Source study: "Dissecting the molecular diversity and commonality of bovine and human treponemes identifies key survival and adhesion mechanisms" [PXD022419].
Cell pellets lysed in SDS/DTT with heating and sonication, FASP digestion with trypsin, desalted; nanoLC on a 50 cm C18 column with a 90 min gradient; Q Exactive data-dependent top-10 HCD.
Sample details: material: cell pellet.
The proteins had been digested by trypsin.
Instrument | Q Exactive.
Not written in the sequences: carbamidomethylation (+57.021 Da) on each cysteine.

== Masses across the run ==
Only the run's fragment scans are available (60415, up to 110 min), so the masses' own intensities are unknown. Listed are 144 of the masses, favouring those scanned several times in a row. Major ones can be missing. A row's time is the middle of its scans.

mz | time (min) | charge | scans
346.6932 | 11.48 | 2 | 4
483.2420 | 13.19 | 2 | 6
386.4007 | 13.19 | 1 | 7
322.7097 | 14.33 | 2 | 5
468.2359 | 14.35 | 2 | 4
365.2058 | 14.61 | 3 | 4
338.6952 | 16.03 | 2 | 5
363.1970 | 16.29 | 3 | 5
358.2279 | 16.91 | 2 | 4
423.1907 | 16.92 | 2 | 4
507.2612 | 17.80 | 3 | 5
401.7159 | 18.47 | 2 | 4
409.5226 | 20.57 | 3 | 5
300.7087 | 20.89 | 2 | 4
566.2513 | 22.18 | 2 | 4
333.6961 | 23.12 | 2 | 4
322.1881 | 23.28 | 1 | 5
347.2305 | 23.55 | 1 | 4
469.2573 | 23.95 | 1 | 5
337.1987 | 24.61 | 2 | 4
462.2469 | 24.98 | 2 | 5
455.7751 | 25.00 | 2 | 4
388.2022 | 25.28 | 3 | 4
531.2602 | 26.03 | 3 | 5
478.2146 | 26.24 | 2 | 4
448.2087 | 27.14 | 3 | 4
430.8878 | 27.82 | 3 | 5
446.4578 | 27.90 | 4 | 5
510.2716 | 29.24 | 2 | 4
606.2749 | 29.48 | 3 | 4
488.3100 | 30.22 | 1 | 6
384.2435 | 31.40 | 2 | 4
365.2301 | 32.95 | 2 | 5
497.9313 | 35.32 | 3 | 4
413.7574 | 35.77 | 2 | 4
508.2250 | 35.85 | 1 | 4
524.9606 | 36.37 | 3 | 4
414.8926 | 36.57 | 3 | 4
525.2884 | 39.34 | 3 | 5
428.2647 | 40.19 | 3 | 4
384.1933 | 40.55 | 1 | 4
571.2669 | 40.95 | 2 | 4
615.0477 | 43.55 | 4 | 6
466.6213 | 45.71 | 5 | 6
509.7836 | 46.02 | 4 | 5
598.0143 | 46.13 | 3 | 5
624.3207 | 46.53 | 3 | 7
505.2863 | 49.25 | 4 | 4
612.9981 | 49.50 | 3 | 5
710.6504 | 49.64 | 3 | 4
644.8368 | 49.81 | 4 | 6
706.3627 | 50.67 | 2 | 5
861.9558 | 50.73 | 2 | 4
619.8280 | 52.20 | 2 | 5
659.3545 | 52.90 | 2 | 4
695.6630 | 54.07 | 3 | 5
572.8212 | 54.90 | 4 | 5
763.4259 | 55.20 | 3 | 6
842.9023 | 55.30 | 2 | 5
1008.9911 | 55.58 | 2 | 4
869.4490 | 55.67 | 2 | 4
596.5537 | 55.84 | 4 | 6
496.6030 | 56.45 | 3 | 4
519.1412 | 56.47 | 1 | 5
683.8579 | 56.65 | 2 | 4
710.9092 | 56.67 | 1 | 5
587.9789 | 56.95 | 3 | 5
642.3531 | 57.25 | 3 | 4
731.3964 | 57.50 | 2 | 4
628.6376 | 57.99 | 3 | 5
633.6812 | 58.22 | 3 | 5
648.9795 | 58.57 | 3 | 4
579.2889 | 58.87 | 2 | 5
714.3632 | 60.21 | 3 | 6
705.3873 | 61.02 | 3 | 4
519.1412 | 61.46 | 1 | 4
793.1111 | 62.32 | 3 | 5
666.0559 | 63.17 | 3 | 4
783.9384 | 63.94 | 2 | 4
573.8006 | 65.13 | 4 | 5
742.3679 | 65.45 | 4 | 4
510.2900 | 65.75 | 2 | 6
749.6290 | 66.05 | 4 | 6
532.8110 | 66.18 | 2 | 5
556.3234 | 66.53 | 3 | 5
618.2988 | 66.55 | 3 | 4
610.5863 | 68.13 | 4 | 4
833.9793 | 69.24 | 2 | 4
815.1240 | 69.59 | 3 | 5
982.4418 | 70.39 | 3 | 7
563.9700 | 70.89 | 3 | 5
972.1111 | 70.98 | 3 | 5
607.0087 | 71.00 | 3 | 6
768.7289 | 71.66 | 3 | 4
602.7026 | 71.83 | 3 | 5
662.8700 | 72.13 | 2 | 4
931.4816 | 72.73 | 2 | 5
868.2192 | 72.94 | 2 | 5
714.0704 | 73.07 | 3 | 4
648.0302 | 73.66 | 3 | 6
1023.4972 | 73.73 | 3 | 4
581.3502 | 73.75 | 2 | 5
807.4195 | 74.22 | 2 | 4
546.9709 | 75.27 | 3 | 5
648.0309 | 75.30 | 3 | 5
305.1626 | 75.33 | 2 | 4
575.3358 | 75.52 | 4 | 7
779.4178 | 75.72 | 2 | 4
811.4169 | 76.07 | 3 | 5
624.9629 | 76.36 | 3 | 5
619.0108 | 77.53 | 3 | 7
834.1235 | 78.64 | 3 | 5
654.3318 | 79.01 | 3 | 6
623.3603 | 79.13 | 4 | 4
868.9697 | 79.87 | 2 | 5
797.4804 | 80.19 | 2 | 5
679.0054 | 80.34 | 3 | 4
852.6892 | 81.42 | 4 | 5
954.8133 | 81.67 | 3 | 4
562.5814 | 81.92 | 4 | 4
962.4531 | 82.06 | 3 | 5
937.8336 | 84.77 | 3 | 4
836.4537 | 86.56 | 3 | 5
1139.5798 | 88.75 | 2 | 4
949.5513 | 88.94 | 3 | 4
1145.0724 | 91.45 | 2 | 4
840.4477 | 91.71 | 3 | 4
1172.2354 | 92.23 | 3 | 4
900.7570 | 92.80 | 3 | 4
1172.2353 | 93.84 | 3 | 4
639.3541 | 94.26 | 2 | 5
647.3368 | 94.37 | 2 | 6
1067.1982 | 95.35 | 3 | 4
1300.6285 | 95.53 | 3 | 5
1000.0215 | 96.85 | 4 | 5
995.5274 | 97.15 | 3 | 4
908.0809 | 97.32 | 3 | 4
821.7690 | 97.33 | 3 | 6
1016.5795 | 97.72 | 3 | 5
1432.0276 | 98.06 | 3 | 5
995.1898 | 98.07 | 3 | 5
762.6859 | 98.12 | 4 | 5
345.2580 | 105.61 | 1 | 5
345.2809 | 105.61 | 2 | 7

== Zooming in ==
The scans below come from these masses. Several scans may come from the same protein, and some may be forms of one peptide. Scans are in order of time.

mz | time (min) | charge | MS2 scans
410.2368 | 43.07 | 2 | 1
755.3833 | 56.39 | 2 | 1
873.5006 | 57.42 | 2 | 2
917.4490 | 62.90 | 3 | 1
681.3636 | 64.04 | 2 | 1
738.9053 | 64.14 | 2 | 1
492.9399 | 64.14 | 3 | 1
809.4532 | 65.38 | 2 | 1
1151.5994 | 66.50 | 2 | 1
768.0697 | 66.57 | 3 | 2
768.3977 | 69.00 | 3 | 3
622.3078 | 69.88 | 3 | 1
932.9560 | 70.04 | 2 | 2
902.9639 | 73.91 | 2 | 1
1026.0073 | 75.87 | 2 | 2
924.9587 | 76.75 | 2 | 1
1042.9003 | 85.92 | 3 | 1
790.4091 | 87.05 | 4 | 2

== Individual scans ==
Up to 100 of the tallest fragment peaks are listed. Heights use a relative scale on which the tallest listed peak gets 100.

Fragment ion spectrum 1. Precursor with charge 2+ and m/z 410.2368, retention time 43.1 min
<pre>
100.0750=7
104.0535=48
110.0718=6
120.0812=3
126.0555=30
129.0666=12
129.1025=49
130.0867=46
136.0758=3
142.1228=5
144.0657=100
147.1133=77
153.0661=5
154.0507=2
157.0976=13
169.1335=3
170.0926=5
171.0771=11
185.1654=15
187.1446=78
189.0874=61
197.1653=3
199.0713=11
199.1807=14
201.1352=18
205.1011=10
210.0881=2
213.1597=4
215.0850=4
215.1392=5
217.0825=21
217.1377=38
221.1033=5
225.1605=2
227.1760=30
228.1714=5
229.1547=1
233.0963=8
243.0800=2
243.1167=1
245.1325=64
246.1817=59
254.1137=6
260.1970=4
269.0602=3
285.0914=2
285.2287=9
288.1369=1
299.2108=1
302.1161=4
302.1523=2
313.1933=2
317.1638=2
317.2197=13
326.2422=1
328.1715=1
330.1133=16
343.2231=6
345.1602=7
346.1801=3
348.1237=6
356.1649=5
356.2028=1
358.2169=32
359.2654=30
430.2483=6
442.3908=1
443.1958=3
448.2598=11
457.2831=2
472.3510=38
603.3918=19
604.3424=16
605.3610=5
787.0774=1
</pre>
Best match: DTMLLVK [99%]
Protein: Acetate kinase (ackA, A0A0B7H073, Treponema phagedenis)
Assigned peaks: y1 +K at 147.1133, y2 +V at 246.1817, y3 +L at 359.2654, y4 +L at 472.3510, y5 +M at 603.3918, b2 +DT at 217.0825, b3 +M at 348.1237, y1-H2O at 129.1025, y1-NH3 at 130.0867, y2-H2O at 228.1714, y2-NH3 at 229.1547, b2-H2O at 199.0713, b3-H2O at 330.1133, b4-H2O at 443.1958, a2 at 189.0874, int LLV at 326.2422, int TML-H2O at 328.1715, int TML at 346.1801, int MLL at 358.2169, int MLLV at 457.2831, immonium M at 104.0535

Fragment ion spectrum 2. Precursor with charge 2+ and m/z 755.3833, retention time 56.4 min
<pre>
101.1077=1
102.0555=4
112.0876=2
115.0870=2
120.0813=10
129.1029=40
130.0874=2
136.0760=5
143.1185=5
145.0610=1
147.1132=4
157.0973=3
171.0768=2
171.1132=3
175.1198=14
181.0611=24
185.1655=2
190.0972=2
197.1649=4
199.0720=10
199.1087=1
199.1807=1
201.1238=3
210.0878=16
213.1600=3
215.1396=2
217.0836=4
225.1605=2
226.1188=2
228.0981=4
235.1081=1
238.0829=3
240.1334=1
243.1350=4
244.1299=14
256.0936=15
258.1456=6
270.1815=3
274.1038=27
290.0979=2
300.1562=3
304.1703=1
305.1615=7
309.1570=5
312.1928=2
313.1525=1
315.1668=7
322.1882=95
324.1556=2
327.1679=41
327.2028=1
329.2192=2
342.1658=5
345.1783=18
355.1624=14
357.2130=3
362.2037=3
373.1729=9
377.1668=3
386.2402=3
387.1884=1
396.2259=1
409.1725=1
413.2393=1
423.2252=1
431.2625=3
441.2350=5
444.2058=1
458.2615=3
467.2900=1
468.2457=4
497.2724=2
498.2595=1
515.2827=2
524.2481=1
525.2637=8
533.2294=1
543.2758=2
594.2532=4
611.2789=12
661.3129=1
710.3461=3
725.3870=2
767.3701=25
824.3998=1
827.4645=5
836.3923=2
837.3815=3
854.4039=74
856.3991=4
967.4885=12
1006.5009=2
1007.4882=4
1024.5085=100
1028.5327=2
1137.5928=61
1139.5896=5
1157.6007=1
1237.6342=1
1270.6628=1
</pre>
Best match: ESGVLGISGVSSDFR [99%]
Protein: Acetate kinase (ackA, A0A0B7H073, Treponema phagedenis)
Assigned peaks: y1 +R at 175.1198, y2 +F at 322.1882, y4 +SD at 524.2481, y5 +S at 611.2789, y6 +V at 710.3461, y7 +G at 767.3701, y8 +S at 854.4039, y9 +I at 967.4885, y10 +G at 1024.5085, y11 +L at 1137.5928, b2 +ES at 217.0836, b3 +G at 274.1038, b4 +V at 373.1729, b6 +LG at 543.2758, y2-NH3 at 305.1615, y5-NH3 at 594.2532, y8-H2O at 836.3923, y8-NH3 at 837.3815, y10-H2O at 1006.5009, y10-NH3 at 1007.4882, b2-H2O at 199.0720, b3-H2O at 256.0936, b4-H2O at 355.1624, b5-H2O at 468.2457, b6-H2O at 525.2637, b8-H2O at 725.3870, a1 at 102.0555, a4 at 345.1783, a6 at 515.2827, int GV-CO at 129.1029, int LG-CO at 143.1185, int SG at 145.0610, int GV at 157.0973, int LG at 171.1132, int VL-CO at 185.1655, int IS at 201.1238, int VL at 213.1600, int SGV-H2O at 226.1188, int GIS-H2O at 240.1334, int SGV at 244.1299, int GIS at 258.1456, int GVL at 270.1815, int SSD at 290.0979, int GISG at 315.1668, int GVLG at 327.2028, int SGVL at 357.2130, immonium R-NH3 at 112.0876, immonium F at 120.0813

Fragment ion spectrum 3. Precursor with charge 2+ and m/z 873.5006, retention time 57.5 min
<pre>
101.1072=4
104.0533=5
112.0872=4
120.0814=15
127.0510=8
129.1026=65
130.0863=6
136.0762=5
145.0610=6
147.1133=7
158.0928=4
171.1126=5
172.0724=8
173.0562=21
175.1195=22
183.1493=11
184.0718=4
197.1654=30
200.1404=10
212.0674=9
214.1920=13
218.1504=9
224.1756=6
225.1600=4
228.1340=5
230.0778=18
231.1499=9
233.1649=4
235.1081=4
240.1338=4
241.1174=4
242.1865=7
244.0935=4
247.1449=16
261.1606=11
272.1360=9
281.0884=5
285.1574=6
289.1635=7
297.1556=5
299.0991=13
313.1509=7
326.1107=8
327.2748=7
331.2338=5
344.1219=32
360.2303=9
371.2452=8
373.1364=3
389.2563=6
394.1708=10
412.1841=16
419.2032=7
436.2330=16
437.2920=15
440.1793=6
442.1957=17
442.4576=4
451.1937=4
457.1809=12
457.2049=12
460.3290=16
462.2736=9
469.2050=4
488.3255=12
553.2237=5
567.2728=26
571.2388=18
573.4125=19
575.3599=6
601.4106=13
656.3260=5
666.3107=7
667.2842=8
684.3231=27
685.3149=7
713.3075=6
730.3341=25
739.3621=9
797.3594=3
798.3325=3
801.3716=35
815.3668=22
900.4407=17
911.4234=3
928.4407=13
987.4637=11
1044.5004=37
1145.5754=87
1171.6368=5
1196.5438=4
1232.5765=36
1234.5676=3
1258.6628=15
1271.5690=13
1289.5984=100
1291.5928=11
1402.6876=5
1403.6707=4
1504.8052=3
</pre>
Best match: KIFVIPTNEELMIAK [99%]
Protein: Acetate kinase (ackA, A0A0B7H073, Treponema phagedenis)
Assigned peaks: y1 +K at 147.1133, y2 +A at 218.1504, y3 +I at 331.2338, y4 +M at 462.2736, y5 +L at 575.3599, y10 at 1145.5754, y11 +I at 1258.6628, y13 +FV at 1504.8052, b2 +KI at 242.1865, b3 +F at 389.2563, b4 +V at 488.3255, b5 +I at 601.4106, b10 at 1171.6368, y1-H2O at 129.1026, y1-NH3 at 130.0863, y2-H2O at 200.1404, b2-H2O at 224.1756, b2-NH3 at 225.1600, b3-H2O at 371.2452, a1 at 101.1072, a2 at 214.1920, a4 at 460.3290, a5 at 573.4125, immonium M at 104.0533, immonium F at 120.0814

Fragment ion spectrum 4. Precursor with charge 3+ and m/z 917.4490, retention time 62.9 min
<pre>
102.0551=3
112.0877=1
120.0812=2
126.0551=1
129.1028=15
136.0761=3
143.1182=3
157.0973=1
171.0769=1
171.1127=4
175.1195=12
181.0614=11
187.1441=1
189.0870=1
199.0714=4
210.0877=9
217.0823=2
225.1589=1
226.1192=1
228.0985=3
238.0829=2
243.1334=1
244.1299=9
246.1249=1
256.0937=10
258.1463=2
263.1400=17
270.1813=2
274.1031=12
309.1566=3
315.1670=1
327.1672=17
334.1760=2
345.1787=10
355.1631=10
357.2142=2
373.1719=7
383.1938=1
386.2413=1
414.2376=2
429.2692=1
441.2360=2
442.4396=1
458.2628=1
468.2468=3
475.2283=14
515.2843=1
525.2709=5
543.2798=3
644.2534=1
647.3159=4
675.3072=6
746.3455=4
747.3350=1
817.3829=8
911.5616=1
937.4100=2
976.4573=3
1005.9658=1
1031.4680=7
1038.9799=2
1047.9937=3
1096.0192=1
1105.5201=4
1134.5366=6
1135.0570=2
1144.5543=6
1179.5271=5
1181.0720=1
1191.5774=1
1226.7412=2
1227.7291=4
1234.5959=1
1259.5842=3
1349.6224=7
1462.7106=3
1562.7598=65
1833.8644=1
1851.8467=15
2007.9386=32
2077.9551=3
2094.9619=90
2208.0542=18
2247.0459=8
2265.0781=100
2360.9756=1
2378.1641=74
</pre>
Relative to scan 2, this peptide measures about 1240.57 Da heavier. The peaks in common include that scan's b2, b3, b4, b6 and y1. Moved by the same mass: scan 2's y2 to 1562.7598 (y14 here), y5 to 1851.8467 (y17 here), y7 to 2007.9386 (y19 here), y8 to 2094.9619 (y20 here), y9 to 2208.0542 (y21 here).
Best match: ESGVLGISGVSSDFRDIDVAAAEGNER [99%]
Protein: Acetate kinase (ackA, A0A0B7H073, Treponema phagedenis)
Assigned peaks: y1 +R at 175.1195, y4 +GNE at 475.2283, y6 +AE at 675.3072, y7 +A at 746.3455, y8 +A at 817.3829, y10 +DV at 1031.4680, y11 +I at 1144.5543, y12 +D at 1259.5842, y14 +FR at 1562.7598, y17 +SSD at 1851.8467, y19 +GV at 2007.9386, y20 +S at 2094.9619, y20 2+ at 1047.9937, y21 +I at 2208.0542, y22 +G at 2265.0781, y23 +L at 2378.1641, b2 +ES at 217.0823, b3 +G at 274.1031, b4 +V at 373.1719, b6 +LG at 543.2798, y20-NH3 at 2077.9551, y20-H2O 2+ at 1038.9799, y21-NH3 2+ at 1096.0192, y22-H2O at 2247.0459, y23-NH3 2+ at 1181.0720, b2-H2O at 199.0714, b3-H2O at 256.0937, b4-H2O at 355.1631, b5-H2O at 468.2468, b6-H2O at 525.2709, a1 at 102.0551, a2 at 189.0870, a4 at 345.1787, a6 at 515.2843, int GV-CO at 129.1028, int LG-CO at 143.1182, int GV at 157.0973, int LG at 171.1127, int SGV-H2O at 226.1192, int SGV at 244.1299, int GIS at 258.1463, int GVL at 270.1813, int GISG at 315.1670, int SGVL at 357.2142, immonium R-NH3 at 112.0877, immonium F at 120.0812

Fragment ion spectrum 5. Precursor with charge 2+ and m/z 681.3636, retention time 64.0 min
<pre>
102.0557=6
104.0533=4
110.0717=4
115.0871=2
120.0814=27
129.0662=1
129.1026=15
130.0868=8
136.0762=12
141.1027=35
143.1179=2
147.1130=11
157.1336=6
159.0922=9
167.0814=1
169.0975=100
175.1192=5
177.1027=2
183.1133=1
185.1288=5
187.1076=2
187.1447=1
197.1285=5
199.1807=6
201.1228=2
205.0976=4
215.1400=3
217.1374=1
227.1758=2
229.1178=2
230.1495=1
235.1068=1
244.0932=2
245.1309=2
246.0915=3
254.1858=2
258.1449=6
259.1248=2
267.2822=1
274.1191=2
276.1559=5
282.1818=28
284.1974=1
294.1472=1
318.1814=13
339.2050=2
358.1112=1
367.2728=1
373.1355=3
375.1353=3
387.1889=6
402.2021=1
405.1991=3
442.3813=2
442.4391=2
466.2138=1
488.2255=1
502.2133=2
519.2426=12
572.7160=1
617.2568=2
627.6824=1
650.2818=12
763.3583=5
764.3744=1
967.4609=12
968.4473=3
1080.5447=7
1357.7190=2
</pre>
Best match: PAIIGFIMNEEK [99%]
Protein: Acetate kinase (ackA, A0A0B7H073, Treponema phagedenis)
Assigned peaks: y1 +K at 147.1130, y2 +E at 276.1559, y3 +E at 405.1991, y4 +N at 519.2426, y5 +M at 650.2818, y8 +GFI at 967.4609, y9 +I at 1080.5447, b2 +PA at 169.0975, b3 +I at 282.1818, y1-H2O at 129.1026, y1-NH3 at 130.0868, y2-H2O at 258.1449, y3-H2O at 387.1889, y4-NH3 at 502.2133, a2 at 141.1027, a3 at 254.1858, int AI-CO at 157.1336, int GF-CO at 177.1027, int AI at 185.1288, int II-CO at 199.1807, int GF at 205.0976, int IM-CO at 217.1374, int II at 227.1758, int NE at 244.0932, int IM at 245.1309, int MN at 246.0915, int IIG at 284.1974, int IGF at 318.1814, int NEE at 373.1355, int MNE at 375.1353, immonium E at 102.0557, immonium M at 104.0533, immonium F at 120.0814

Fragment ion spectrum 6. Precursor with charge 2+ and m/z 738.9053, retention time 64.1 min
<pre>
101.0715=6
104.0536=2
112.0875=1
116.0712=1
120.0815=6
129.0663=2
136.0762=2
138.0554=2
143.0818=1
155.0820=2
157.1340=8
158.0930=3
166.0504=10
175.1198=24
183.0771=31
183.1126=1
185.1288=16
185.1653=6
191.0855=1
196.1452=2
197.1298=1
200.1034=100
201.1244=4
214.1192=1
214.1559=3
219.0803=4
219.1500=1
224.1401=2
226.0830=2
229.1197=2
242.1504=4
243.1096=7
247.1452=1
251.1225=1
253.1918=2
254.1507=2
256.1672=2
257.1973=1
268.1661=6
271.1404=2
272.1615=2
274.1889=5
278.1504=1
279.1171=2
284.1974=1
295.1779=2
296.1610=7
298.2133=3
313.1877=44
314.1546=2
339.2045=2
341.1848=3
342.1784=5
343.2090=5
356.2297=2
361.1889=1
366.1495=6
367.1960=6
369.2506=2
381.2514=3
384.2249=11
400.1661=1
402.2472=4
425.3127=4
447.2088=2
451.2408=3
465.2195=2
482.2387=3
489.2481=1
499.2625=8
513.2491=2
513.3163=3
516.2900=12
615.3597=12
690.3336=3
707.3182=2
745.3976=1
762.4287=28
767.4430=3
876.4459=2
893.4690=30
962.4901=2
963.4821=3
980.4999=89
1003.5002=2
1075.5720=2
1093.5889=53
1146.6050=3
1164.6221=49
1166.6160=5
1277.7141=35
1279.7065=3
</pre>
Best match: AQLALSMFVNQVR [99%]
Protein: Acetate kinase (ackA, A0A0B7H073, Treponema phagedenis)
Assigned peaks: y1 +R at 175.1198, y2 +V at 274.1889, y3 +Q at 402.2472, y4 +N at 516.2900, y5 +V at 615.3597, y6 +F at 762.4287, y7 +M at 893.4690, y8 +S at 980.4999, y9 +L at 1093.5889, y10 +A at 1164.6221, y11 +L at 1277.7141, b2 +AQ at 200.1034, b3 +L at 313.1877, b4 +A at 384.2249, b10 at 1075.5720, y1-NH3 at 158.0930, y4-NH3 at 499.2625, y6-NH3 at 745.3976, y7-NH3 at 876.4459, y8-H2O at 962.4901, y8-NH3 at 963.4821, y8-NH3 2+ at 482.2387, y10-H2O at 1146.6050, b2-NH3 at 183.0771, b3-H2O at 295.1779, b3-NH3 at 296.1610, b4-NH3 at 367.1960, a4 at 356.2297, int LA-CO at 157.1340, int LS-H2O at 183.1126, int LA at 185.1288, int SM-CO at 191.0855, int LS at 201.1244, int VN at 214.1192, int QL-CO at 214.1559, int SM at 219.0803, int FV-CO at 219.1500, int QL at 242.1504, int NQ at 243.1096, int FV at 247.1452, int MF-CO at 251.1225, int ALS-H2O at 254.1507, int ALS at 272.1615, int MF at 279.1171, int LAL at 298.2133, int VNQ at 342.1784, int FVN at 361.1889, int SMF at 366.1495, int SMFV at 465.2195, int FVNQ at 489.2481, immonium Q at 101.0715, immonium M at 104.0536, immonium R-NH3 at 112.0875, immonium F at 120.0815

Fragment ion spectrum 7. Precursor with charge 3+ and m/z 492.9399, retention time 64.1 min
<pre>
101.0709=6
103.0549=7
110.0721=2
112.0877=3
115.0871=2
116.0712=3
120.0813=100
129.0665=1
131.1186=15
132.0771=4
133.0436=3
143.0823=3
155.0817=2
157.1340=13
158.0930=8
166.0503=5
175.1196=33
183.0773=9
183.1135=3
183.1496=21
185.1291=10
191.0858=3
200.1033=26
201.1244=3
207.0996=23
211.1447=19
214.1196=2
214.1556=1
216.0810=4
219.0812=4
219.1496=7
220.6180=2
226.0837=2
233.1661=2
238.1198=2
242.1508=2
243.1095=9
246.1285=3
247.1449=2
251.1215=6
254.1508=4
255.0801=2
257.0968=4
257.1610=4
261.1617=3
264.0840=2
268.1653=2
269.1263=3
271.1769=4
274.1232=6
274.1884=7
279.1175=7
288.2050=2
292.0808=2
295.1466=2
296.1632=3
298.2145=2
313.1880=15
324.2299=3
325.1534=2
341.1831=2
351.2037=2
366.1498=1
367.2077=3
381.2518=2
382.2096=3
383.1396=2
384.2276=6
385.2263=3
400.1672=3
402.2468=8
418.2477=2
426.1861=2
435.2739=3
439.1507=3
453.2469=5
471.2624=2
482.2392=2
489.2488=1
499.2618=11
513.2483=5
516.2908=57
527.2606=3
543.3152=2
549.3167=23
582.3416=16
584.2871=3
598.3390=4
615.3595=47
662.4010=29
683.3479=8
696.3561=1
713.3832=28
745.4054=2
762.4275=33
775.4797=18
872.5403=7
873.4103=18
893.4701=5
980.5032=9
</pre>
The same neutral mass as scan 6, at another charge and at about the same time. The peaks in common include scan 6's y1, y2, y3, y4, y5, y6, y7 and y8.
Best match: AQLALSMFVNQVR [99%]
Protein: Acetate kinase (ackA, A0A0B7H073, Treponema phagedenis)
Assigned peaks: y1 +R at 175.1196, y2 +V at 274.1884, y3 +Q at 402.2468, y4 +N at 516.2908, y5 +V at 615.3595, y6 +F at 762.4275, y7 +M at 893.4701, y8 +S at 980.5032, b2 +AQ at 200.1033, b3 +L at 313.1880, b4 +A at 384.2276, y1-NH3 at 158.0930, y2-NH3 at 257.1610, y4-NH3 at 499.2618, y5-NH3 at 598.3390, y6-NH3 at 745.4054, y8-NH3 2+ at 482.2392, b2-NH3 at 183.0773, b3-NH3 at 296.1632, int LA-CO at 157.1340, int LS-H2O at 183.1135, int LA at 185.1291, int SM-CO at 191.0858, int LS at 201.1244, int VN at 214.1196, int QL-CO at 214.1556, int SM at 219.0812, int FV-CO at 219.1496, int QL at 242.1508, int NQ at 243.1095, int FV at 247.1449, int MF-CO at 251.1215, int MF at 279.1175, int LAL at 298.2145, int SMF at 366.1498, int FVNQ at 489.2488, immonium Q at 101.0709, immonium R-NH3 at 112.0877, immonium F at 120.0813
Likely interfering peptide: LCMFFLR (2+, m/z 493.75): b2 at 274.1232, y2 at 288.2050, y3 at 435.2739, y4 at 582.3416, y5 at 713.3832, y6 at 873.4103

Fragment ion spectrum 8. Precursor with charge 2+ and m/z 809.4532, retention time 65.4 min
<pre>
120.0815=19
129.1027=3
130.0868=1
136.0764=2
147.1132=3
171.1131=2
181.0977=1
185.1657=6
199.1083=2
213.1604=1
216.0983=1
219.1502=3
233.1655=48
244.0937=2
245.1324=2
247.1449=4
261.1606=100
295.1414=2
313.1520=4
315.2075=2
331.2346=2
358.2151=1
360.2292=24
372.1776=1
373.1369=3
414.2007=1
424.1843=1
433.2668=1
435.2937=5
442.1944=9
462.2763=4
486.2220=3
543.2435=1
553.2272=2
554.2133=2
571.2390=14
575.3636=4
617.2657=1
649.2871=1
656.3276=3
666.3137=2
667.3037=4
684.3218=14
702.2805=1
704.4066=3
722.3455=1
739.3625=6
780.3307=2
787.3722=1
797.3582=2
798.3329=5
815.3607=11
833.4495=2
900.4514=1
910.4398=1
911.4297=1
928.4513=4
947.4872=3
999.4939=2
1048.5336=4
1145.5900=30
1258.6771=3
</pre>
Compared with scan 3, this peptide measures about 128.09 Da lighter. Shared peaks include scan 3's y1, y3, y4, y5, y10 and y11. Moved by the same mass: scan 3's b3 to 261.1606 (b2 here), b4 to 360.2292 (b3 here).
Best match: IFVIPTNEELMIAK [99%]
Protein: Acetate kinase (ackA, A0A0B7H073, Treponema phagedenis)
Assigned peaks: y1 +K at 147.1132, y3 +IA at 331.2346, y4 +M at 462.2763, y5 +L at 575.3636, y6 +E at 704.4066, y7 +E at 833.4495, y8 +N at 947.4872, y9 +T at 1048.5336, y10 +P at 1145.5900, y11 +I at 1258.6771, b2 +IF at 261.1606, b3 +V at 360.2292, y1-H2O at 129.1027, y1-NH3 at 130.0868, a2 at 233.1655, int PT-CO at 171.1131, int PT-H2O at 181.0977, int VI-CO at 185.1657, int PT at 199.1083, int VI at 213.1604, int TN at 216.0983, int FV-CO at 219.1502, int NE at 244.0937, int LM at 245.1324, int FV at 247.1449, int PTN-H2O at 295.1414, int PTN at 313.1520, int LMI at 358.2151, int EEL at 372.1776, int NEE at 373.1369, int PTNE at 442.1944, int NEEL at 486.2220, int PTNEE at 571.2390, int PTNEEL at 684.3218, immonium F at 120.0815

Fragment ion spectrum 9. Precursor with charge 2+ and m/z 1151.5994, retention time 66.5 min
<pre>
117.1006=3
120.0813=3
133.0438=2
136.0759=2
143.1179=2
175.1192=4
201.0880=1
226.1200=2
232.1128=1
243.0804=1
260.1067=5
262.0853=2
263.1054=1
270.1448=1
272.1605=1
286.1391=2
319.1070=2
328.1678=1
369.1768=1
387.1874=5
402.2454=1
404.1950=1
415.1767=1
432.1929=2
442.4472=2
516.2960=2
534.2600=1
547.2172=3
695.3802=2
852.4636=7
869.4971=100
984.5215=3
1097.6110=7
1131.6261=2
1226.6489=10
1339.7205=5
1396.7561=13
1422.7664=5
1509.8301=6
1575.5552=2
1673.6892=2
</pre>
Best match: VCTGLDFLGLEIDPQKNNIR [99%]
Protein: Acetate kinase (ackA, A0A0B7H073, Treponema phagedenis)
Assigned peaks: y1 +R at 175.1192, y3 +NI at 402.2454, y4 +N at 516.2960, y7 +PQK at 869.4971, y8 +D at 984.5215, y9 +I at 1097.6110, y10 +E at 1226.6489, y11 +L at 1339.7205, y12 +G at 1396.7561, y13 +L at 1509.8301, b2 +VC at 260.1067, y7-NH3 at 852.4636, a2 at 232.1128, int PQ at 226.1200, int CT at 262.0853, int DF at 263.1054, int TGL at 272.1605, int GLD at 286.1391, int CTG at 319.1070, int TGLD at 387.1874, int CTGL at 432.1929, int PQKNNI at 695.3802, immonium F at 120.0813, immonium C(cam) at 133.0438

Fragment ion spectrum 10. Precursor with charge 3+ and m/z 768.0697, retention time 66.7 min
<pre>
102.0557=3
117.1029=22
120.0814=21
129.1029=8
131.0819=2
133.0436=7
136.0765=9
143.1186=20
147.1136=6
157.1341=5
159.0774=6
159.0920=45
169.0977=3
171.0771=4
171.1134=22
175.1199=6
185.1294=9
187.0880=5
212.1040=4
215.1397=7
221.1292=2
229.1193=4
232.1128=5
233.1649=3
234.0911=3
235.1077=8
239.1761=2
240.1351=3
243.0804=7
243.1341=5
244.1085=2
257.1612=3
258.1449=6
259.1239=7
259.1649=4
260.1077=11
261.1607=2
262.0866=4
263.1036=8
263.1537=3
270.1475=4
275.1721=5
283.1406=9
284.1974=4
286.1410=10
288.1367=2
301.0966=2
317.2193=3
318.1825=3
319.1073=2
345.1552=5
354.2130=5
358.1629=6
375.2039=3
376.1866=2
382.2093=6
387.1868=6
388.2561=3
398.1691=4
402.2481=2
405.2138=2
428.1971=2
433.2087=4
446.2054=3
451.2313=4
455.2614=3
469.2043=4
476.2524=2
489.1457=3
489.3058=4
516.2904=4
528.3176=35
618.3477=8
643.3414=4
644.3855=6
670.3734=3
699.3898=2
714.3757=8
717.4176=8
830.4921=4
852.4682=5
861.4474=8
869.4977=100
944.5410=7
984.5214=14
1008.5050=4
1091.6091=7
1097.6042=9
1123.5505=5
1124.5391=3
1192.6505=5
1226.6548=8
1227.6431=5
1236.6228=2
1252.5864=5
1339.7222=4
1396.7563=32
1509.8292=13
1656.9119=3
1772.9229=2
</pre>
Same neutral mass as scan 9, at another charge and at about the same time. The peaks in common include that scan's y4, y7, y8, y9, y10, y11, y12 and y13.
Best match: VCTGLDFLGLEIDPQKNNIR [99%]
Protein: Acetate kinase (ackA, A0A0B7H073, Treponema phagedenis)
Assigned peaks: y1 +R at 175.1199, y3 +NI at 402.2481, y4 +N at 516.2904, y5 +K at 644.3855, y7 +PQ at 869.4977, y8 +D at 984.5214, y9 +I at 1097.6042, y10 +E at 1226.6548, y11 +L at 1339.7222, y11 2+ at 670.3734, y12 +G at 1396.7563, y13 +L at 1509.8292, y14 +F at 1656.9119, b2 +VC at 260.1077, y7-NH3 at 852.4682, a2 at 232.1128, int LGL at 284.1974, int GLD at 286.1410, int CTG-H2O at 301.0966, int FLG at 318.1825, int CTG at 319.1073, int PQK at 354.2130, int EID at 358.1629, int LDF at 376.1866, int TGLD at 387.1868, int GLDF at 433.2087, immonium E at 102.0557, immonium F at 120.0814, immonium C(cam) at 133.0436
Likely interfering peptide: TGWTFNLVETIQK (2+, m/z 768.91): y1 at 147.1136, b2 at 159.0774, y2 at 275.1721, b3 at 345.1552, y3 at 388.2561, b4 at 446.2054, y4 at 489.3058, y5 at 618.3477, y6 at 717.4176, y8 at 944.5410, y9 at 1091.6091

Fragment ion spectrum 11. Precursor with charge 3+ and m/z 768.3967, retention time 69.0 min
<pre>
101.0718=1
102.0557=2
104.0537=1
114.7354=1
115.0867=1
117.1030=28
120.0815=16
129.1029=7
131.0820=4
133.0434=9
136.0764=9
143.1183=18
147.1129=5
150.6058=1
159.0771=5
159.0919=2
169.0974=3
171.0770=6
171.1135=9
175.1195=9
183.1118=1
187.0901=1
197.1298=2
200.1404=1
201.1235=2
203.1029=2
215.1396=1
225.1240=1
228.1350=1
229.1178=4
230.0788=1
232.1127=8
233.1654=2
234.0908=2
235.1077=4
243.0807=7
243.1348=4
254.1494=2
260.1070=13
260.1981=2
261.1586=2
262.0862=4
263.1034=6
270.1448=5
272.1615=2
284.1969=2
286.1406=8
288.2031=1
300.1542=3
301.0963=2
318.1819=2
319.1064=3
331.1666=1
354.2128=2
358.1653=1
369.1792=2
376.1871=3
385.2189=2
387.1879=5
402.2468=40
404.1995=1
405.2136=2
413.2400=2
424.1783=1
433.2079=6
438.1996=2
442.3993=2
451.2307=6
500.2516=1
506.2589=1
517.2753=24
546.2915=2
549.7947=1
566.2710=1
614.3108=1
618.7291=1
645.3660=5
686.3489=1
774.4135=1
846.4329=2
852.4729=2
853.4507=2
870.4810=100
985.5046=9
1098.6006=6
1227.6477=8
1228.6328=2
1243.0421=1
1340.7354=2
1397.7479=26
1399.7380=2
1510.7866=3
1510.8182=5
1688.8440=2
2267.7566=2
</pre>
Relative to scan 10, this peptide measures about 0.98 Da heavier. The peaks in common include scan 10's b2, y1 and y3. Moved by the same mass: that scan's y4 to 517.2753, y5 to 645.3660, y7 to 870.4810, y8 to 985.5046, y9 to 1098.6006.
Best match: VCTGLDFLGLEIDPQKN[+0.9840]NIR [85%] / VCTGLDFLGLEIDPQKNN[+0.9840]IR [10%]
Protein: Acetate kinase (ackA, A0A0B7H073, Treponema phagedenis)
Assigned peaks for the first candidate: y1 +R at 175.1195, y2 +I at 288.2031, y3 +N at 402.2468, y4 +N[+0.9840] at 517.2753, y5 +K at 645.3660, y7 +PQ at 870.4810, y8 +D at 985.5046, y9 +I at 1098.6006, y9 2+ at 549.7947, y10 +E at 1227.6477, y10 2+ at 614.3108, y11 +L at 1340.7354, y12 +G at 1397.7479, y13 +L at 1510.8182, b2 +VC at 260.1070, y3-NH3 at 385.2189, y4-NH3 at 500.2516, y7-NH3 at 853.4507, a2 at 232.1127, int TG-CO at 131.0820, int GL-CO at 143.1183, int TG at 159.0771, int GL at 171.1135, int NI-CO at 200.1404, int LD-CO at 201.1235, int LE-CO at 215.1396, int LE-H2O at 225.1240, int NI at 228.1350, int LD at 229.1178, int N[+0.9840]N at 230.0788, int FL-CO at 233.1654, int CT-CO at 234.0908, int DF-CO at 235.1077, int LE at 243.1348, int TGL-H2O at 254.1494, int FL at 261.1586, int CT at 262.0862, int DF at 263.1034, int TGL at 272.1615, int LGL at 284.1969, int GLD at 286.1406, int GLE at 300.1542, int CTG-H2O at 301.0963, int FLG at 318.1819, int CTG at 319.1064, int PQK at 354.2128, int LDF at 376.1871, int TGLD at 387.1879, int LGLE at 413.2400, int GLDF at 433.2079, immonium Q at 101.0718, immonium E at 102.0557, immonium F at 120.0815, immonium C(cam) at 133.0434

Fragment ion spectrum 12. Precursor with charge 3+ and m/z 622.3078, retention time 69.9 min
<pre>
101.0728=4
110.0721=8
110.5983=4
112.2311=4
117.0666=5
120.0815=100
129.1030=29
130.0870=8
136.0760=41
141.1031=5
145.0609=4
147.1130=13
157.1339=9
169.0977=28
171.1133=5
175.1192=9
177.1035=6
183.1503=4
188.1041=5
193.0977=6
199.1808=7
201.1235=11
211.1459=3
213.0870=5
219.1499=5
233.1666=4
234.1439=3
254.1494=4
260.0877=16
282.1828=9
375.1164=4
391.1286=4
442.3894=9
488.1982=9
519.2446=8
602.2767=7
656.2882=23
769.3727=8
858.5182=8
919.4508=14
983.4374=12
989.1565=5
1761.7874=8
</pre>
Best match: SGDLDPAIIGFIM[+15.9949]NEEK [99%]
Protein: Acetate kinase (ackA, A0A0B7H073, Treponema phagedenis)
Assigned peaks: y1 +K at 147.1130, y4 +NEE at 519.2446, b2 +SG at 145.0609, b3 +D at 260.0877, b5 +LD at 488.1982, b7 +PA at 656.2882, b8 +I at 769.3727, y1-H2O at 129.1030, y1-NH3 at 130.0870, y5-CH4SO at 602.2767, y8-CH4SO at 919.4508, a2 at 117.0666, int PA-CO at 141.1031, int PA at 169.0977, int IG at 171.1133, int DP at 213.0870, int PAI at 282.1828, int M[+15.9949]NE at 391.1286, immonium F at 120.0815

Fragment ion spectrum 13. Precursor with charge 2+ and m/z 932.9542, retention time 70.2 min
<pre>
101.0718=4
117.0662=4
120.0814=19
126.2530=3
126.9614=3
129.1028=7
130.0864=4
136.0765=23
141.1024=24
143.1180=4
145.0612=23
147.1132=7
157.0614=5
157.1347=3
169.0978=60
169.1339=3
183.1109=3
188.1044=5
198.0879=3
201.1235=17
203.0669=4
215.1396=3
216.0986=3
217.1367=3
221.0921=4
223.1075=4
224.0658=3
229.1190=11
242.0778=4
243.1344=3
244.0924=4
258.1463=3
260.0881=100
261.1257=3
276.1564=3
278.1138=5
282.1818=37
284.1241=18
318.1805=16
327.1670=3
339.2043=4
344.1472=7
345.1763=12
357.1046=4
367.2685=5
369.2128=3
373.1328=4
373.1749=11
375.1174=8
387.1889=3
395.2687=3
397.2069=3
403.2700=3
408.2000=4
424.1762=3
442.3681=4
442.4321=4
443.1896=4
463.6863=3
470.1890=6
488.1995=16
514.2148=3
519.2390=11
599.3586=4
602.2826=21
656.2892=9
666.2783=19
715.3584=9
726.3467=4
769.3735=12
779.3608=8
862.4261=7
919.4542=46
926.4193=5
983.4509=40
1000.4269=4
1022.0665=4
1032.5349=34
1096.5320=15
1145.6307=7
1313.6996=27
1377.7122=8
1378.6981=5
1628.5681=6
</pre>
The same neutral mass as scan 12, in a different charge state and at about the same time. Recurring here: scan 12's b2, b3, b5, b7, b8, y1 and y4.
Best match: SGDLDPAIIGFIM[+15.9949]NEEK [99%]
Protein: Acetate kinase (ackA, A0A0B7H073, Treponema phagedenis)
Assigned peaks: y1 +K at 147.1132, y2 +E at 276.1564, y4 +NE at 519.2390, y5 +M[+15.9949] at 666.2783, y6 +I at 779.3608, y8 +GF at 983.4509, y9 +I at 1096.5320, y12 +PAI at 1377.7122, b2 +SG at 145.0612, b3 +D at 260.0881, b4 +L at 373.1749, b5 +D at 488.1995, b7 +PA at 656.2892, b8 +I at 769.3735, y1-H2O at 129.1028, y1-NH3 at 130.0864, y2-H2O at 258.1463, y3-H2O at 387.1889, y5-CH4SO at 602.2826, y6-CH4SO at 715.3584, y7-CH4SO at 862.4261, y8-CH4SO at 919.4542, y9-CH4SO at 1032.5349, b3-H2O at 242.0778, b5-H2O at 470.1890, a2 at 117.0662, a4 at 345.1763, int PAI at 282.1818, int DPA at 284.1241, int IGF at 318.1805, int DLD at 344.1472, int NEE at 373.1328, int PAII at 395.2687, int LDPA at 397.2069, int PAIIGF at 599.3586, immonium F at 120.0814

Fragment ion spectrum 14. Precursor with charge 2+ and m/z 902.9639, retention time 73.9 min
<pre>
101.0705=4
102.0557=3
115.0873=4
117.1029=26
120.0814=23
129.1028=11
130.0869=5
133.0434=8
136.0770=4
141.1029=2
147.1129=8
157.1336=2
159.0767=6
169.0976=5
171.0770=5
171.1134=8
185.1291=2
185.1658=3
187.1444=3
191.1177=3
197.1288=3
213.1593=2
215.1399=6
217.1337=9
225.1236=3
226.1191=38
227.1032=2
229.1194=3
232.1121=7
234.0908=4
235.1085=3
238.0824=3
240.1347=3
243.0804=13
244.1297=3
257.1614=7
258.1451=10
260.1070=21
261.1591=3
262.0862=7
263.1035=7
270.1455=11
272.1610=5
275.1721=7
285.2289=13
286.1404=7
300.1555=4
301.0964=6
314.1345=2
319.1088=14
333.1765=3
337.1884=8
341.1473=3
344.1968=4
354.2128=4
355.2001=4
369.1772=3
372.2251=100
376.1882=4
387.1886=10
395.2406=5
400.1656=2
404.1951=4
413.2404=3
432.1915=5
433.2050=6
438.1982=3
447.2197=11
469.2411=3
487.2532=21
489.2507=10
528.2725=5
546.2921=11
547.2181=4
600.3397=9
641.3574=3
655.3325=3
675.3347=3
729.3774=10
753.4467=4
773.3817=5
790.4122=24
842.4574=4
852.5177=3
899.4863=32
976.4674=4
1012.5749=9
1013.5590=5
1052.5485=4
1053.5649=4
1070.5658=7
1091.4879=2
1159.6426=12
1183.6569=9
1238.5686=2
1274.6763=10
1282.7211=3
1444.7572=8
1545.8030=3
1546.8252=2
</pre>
Compared with scan 9, the neutral mass is about 497.27 Da lighter. Shared peaks include that scan's b2. Moved by the same mass: that scan's y7 to 372.2251 (y3 here), y8 to 487.2532 (y4 here), y9 to 600.3397 (y5 here), y10 to 729.3774 (y6 here), y11 to 842.4574 (y7 here).
Best match: VCTGLDFLGLEIDPQK [99%]
Protein: Acetate kinase (ackA, A0A0B7H073, Treponema phagedenis)
Assigned peaks: y1 +K at 147.1129, y2 +Q at 275.1721, y3 +P at 372.2251, y4 +D at 487.2532, y5 +I at 600.3397, y6 +E at 729.3774, y7 +L at 842.4574, y8 +G at 899.4863, y9 +L at 1012.5749, y10 +F at 1159.6426, y11 +D at 1274.6763, y13 +GL at 1444.7572, y14 +T at 1545.8030, b2 +VC at 260.1070, y1-H2O at 129.1028, y1-NH3 at 130.0869, y2-H2O at 257.1614, y2-NH3 at 258.1451, y3-H2O at 354.2128, y3-NH3 at 355.2001, y4-H2O at 469.2411, b4-H2O at 400.1656, a2 at 232.1121, int TGL at 272.1610, int GLD at 286.1404, int GLE at 300.1555, int CTG-H2O at 301.0964, int CTG at 319.1088, int DPQ at 341.1473, int LDF at 376.1882, int TGLD at 387.1886, int LGLE at 413.2404, int CTGL at 432.1915, immonium Q at 101.0705, immonium E at 102.0557, immonium F at 120.0814, immonium C(cam) at 133.0434
Likely interfering peptide: ITSEPVKDLSLVLAFDGEPFVNGEK (3+, m/z 902.14): b2 at 215.1399, y3 at 333.1765, y4 at 447.2197, y5 at 546.2921, y7 at 790.4122, b11 at 1183.6569, y11 at 1238.5686, b12 at 1282.7211

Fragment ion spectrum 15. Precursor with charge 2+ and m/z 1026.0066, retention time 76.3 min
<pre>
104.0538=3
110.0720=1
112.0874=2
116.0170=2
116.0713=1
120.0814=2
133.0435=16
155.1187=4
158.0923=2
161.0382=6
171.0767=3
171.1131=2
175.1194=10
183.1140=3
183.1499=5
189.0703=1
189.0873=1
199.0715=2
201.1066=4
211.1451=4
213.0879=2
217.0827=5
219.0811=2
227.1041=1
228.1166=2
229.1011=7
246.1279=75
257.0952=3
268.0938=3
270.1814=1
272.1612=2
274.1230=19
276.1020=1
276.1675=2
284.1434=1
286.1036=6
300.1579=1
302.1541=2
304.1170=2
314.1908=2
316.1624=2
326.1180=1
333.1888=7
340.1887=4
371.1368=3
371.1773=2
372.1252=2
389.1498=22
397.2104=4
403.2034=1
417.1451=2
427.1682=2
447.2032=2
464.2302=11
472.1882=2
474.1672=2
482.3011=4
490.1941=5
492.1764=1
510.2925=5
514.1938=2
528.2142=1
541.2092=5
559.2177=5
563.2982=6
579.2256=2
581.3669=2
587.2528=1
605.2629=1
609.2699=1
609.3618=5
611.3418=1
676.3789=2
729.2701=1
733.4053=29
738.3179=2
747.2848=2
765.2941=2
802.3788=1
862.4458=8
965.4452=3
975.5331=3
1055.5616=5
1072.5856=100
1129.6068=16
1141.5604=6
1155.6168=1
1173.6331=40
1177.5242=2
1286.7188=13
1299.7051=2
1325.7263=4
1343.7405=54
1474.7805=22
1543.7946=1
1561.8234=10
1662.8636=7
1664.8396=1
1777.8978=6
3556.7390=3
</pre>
Best match: CIDTSMGLTPLEGLVMGTR [99%]
Protein: Acetate kinase (ackA, A0A0B7H073, Treponema phagedenis)
Assigned peaks: y1 +R at 175.1194, y2 +T at 276.1675, y3 +G at 333.1888, y4 +M at 464.2302, y5 +V at 563.2982, y6 +L at 676.3789, y7 +G at 733.4053, y8 +E at 862.4458, y9 +L at 975.5331, y10 +P at 1072.5856, y11 +T at 1173.6331, y12 +L at 1286.7188, y13 +G at 1343.7405, y14 +M at 1474.7805, y15 +S at 1561.8234, y16 +T at 1662.8636, y17 +D at 1777.8978, b2 +CI at 274.1230, b3 +D at 389.1498, b4 +T at 490.1941, b7 +SMG at 765.2941, y1-NH3 at 158.0923, y3-NH3 at 316.1624, y4-NH3 at 447.2032, y10-NH3 at 1055.5616, y11-H2O at 1155.6168, y13-H2O at 1325.7263, y15-H2O at 1543.7946, b3-H2O at 371.1368, b4-H2O at 472.1882, b5-H2O at 559.2177, b7-H2O at 747.2848, a1 at 133.0435, a2 at 246.1279, int TS-H2O at 171.0767, int GL at 171.1131, int PL-CO at 183.1499, int MG at 189.0703, int TS at 189.0873, int DT-H2O at 199.0715, int PL at 211.1451, int DT at 217.0827, int SM at 219.0811, int GLV at 270.1814, int GLT at 272.1612, int SMG at 276.1020, int DTS-H2O at 286.1036, int LEG at 300.1579, int MGL at 302.1541, int DTS at 304.1170, int PLE at 340.1887, int PLEG at 397.2104, int MGLT at 403.2034, int PLEGL at 510.2925, int PLEGLV at 609.3618, immonium M at 104.0538, immonium R-NH3 at 112.0874
Likely interfering peptide: DGIHWEINPDPIVFEGDPEITAYEYR (3+, m/z 1025.82): b6 at 738.3179, y6 at 802.3788, b8 at 965.4452, y9 at 1141.5604, b10 at 1177.5242

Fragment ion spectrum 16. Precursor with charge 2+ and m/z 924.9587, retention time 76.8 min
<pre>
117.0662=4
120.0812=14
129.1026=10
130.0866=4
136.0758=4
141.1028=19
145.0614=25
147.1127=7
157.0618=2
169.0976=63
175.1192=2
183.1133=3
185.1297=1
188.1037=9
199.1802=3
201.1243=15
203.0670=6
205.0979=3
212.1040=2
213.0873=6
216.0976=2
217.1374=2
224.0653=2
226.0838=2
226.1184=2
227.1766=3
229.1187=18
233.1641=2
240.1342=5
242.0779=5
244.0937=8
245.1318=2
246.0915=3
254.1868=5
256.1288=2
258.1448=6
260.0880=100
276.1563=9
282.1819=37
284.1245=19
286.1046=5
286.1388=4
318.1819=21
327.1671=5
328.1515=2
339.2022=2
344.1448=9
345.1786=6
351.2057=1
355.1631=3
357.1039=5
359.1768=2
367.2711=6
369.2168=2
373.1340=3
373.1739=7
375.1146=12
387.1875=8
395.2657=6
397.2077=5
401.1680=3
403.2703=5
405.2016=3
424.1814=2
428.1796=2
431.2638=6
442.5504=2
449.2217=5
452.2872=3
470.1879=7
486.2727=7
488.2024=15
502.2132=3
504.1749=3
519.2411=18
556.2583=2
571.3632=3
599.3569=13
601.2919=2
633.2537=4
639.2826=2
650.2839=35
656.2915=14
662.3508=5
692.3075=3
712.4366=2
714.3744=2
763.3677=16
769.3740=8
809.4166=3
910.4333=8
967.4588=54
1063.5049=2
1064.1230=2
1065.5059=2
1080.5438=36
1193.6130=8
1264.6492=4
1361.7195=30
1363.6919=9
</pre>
Compared with scan 13, the neutral mass is about 15.99 Da lighter. The peaks in common include that scan's b3, b4, b5, b7, b8, y1, y2 and y4. Moved by the same mass: scan 13's y5 to 650.2839, y6 to 763.3677, y8 to 967.4588, y9 to 1080.5438, y12 to 1361.7195.
Best match: SGDLDPAIIGFIMNEEK [99%]
Protein: Acetate kinase (ackA, A0A0B7H073, Treponema phagedenis)
Assigned peaks: y1 +K at 147.1127, y2 +E at 276.1563, y3 +E at 405.2016, y4 +N at 519.2411, y5 +M at 650.2839, y6 +I at 763.3677, y7 +F at 910.4333, y8 +G at 967.4588, y9 +I at 1080.5438, y10 +I at 1193.6130, y11 +A at 1264.6492, y12 +P at 1361.7195, b2 +SG at 145.0614, b3 +D at 260.0880, b4 +L at 373.1739, b5 +D at 488.2024, b7 +PA at 656.2915, b8 +I at 769.3740, y1-H2O at 129.1026, y1-NH3 at 130.0866, y2-H2O at 258.1448, y3-H2O at 387.1875, y4-NH3 at 502.2132, y5-NH3 at 633.2537, y9-NH3 at 1063.5049, b3-H2O at 242.0779, b4-H2O at 355.1631, b5-H2O at 470.1879, a2 at 117.0662, a4 at 345.1786, int PA-CO at 141.1028, int PA at 169.0976, int AI at 185.1297, int II-CO at 199.1802, int DL-CO at 201.1243, int GF at 205.0979, int DP at 213.0873, int NE-CO at 216.0976, int IM-CO at 217.1374, int NE-H2O at 226.0838, int II at 227.1766, int DL at 229.1187, int NE at 244.0937, int IM at 245.1318, int MN at 246.0915, int PAI at 282.1819, int DPA at 284.1245, int GDL at 286.1388, int IGF at 318.1819, int DLD at 344.1448, int IMN at 359.1768, int NEE at 373.1340, int PAII at 395.2657, int LDPA at 397.2077, int GDLD at 401.1680, int IIGF at 431.2638, int GFIM at 449.2217, int PAIIG at 452.2872, int MNEE at 504.1749, int PAIIGF at 599.3569, immonium F at 120.0812

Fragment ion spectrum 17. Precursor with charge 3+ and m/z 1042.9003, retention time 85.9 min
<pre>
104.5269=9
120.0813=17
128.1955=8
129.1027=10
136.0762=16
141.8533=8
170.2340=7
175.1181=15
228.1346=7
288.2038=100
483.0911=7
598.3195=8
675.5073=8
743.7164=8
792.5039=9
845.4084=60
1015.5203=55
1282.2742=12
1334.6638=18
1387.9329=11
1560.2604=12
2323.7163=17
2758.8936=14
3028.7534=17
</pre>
Best match: KYIGSYIVQLGGIDALVFTAGIGENAADIR selected as M+2 [60%]
Protein: Acetate kinase (ackA, A0A0B7H073, Treponema phagedenis), if the peptide is right
Assigned peaks: y1 +R at 175.1181, y2 +I at 288.2038, y8 at 845.4084, y10 +GI at 1015.5203, y13 +FTA at 1334.6638, int VQ at 228.1346, immonium F at 120.0813, immonium Y at 136.0762

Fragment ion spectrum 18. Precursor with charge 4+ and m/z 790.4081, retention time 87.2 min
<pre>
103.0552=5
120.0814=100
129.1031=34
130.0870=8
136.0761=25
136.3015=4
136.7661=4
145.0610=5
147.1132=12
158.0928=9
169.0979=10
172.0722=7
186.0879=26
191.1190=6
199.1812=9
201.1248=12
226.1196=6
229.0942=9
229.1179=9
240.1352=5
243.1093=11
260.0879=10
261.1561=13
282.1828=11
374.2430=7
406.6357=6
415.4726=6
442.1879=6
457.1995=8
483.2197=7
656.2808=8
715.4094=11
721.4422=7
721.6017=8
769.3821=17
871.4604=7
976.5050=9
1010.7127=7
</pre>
Relative to scan 16, this peptide measures about 1309.70 Da heavier. Recurring here: that scan's b2, b3, b8 and y1.
Best match: SGDLDPAIIGFIMNEEKISADQVNNILNK [90%]
Protein: Acetate kinase (ackA, A0A0B7H073, Treponema phagedenis)
Assigned peaks: y1 +K at 147.1132, y2 +N at 261.1561, y3 +L at 374.2430, y6 +NNI at 715.4094, b2 +SG at 145.0610, b3 +D at 260.0879, b8 at 769.3821, y1-H2O at 129.1031, y1-NH3 at 130.0870, int PA at 169.0979, int IS at 201.1248, int NN at 229.0942, int DL at 229.1179, int PAI at 282.1828, immonium F at 120.0814

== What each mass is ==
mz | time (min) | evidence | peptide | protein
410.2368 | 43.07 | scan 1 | DTMLLVK | ackA
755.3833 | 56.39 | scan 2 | ESGVLGISGVSSDFR | ackA
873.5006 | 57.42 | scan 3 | KIFVIPTNEELMIAK | ackA
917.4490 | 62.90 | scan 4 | ESGVLGISGVSSDFRDIDVAAAEGNER | ackA
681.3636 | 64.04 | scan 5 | PAIIGFIMNEEK | ackA
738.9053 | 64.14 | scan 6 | AQLALSMFVNQVR | ackA
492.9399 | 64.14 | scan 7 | AQLALSMFVNQVR | ackA
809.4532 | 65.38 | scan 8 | IFVIPTNEELMIAK | ackA
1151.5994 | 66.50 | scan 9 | VCTGLDFLGLEIDPQKNNIR | ackA
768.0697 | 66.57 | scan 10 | VCTGLDFLGLEIDPQKNNIR | ackA
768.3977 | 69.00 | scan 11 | VCTGLDFLGLEIDPQKN[+0.9840]NIR (site uncertain) | ackA
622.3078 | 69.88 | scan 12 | SGDLDPAIIGFIM[+15.9949]NEEK | ackA
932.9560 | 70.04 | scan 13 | SGDLDPAIIGFIM[+15.9949]NEEK | ackA
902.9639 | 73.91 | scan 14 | VCTGLDFLGLEIDPQK | ackA
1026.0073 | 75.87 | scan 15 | CIDTSMGLTPLEGLVMGTR | ackA
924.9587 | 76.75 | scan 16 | SGDLDPAIIGFIMNEEK | ackA
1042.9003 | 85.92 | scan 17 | KYIGSYIVQLGGIDALVFTAGIGENAADIR selected as M+2 (uncertain) | ackA, if the peptide is right
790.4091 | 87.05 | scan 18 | SGDLDPAIIGFIMNEEKISADQVNNILNK | ackA

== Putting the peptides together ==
- Scans 1, 2, 3, 4, 5, 6, 7, 8, 9, 10, 11, 12, 13, 14, 15, 16 and 18: 12 peptides of Acetate kinase (ackA, A0A0B7H073, Treponema phagedenis). These scans cover residues 222-309, 342-361 and 375-396 of its 396 residues. Scan 17 may belong here too.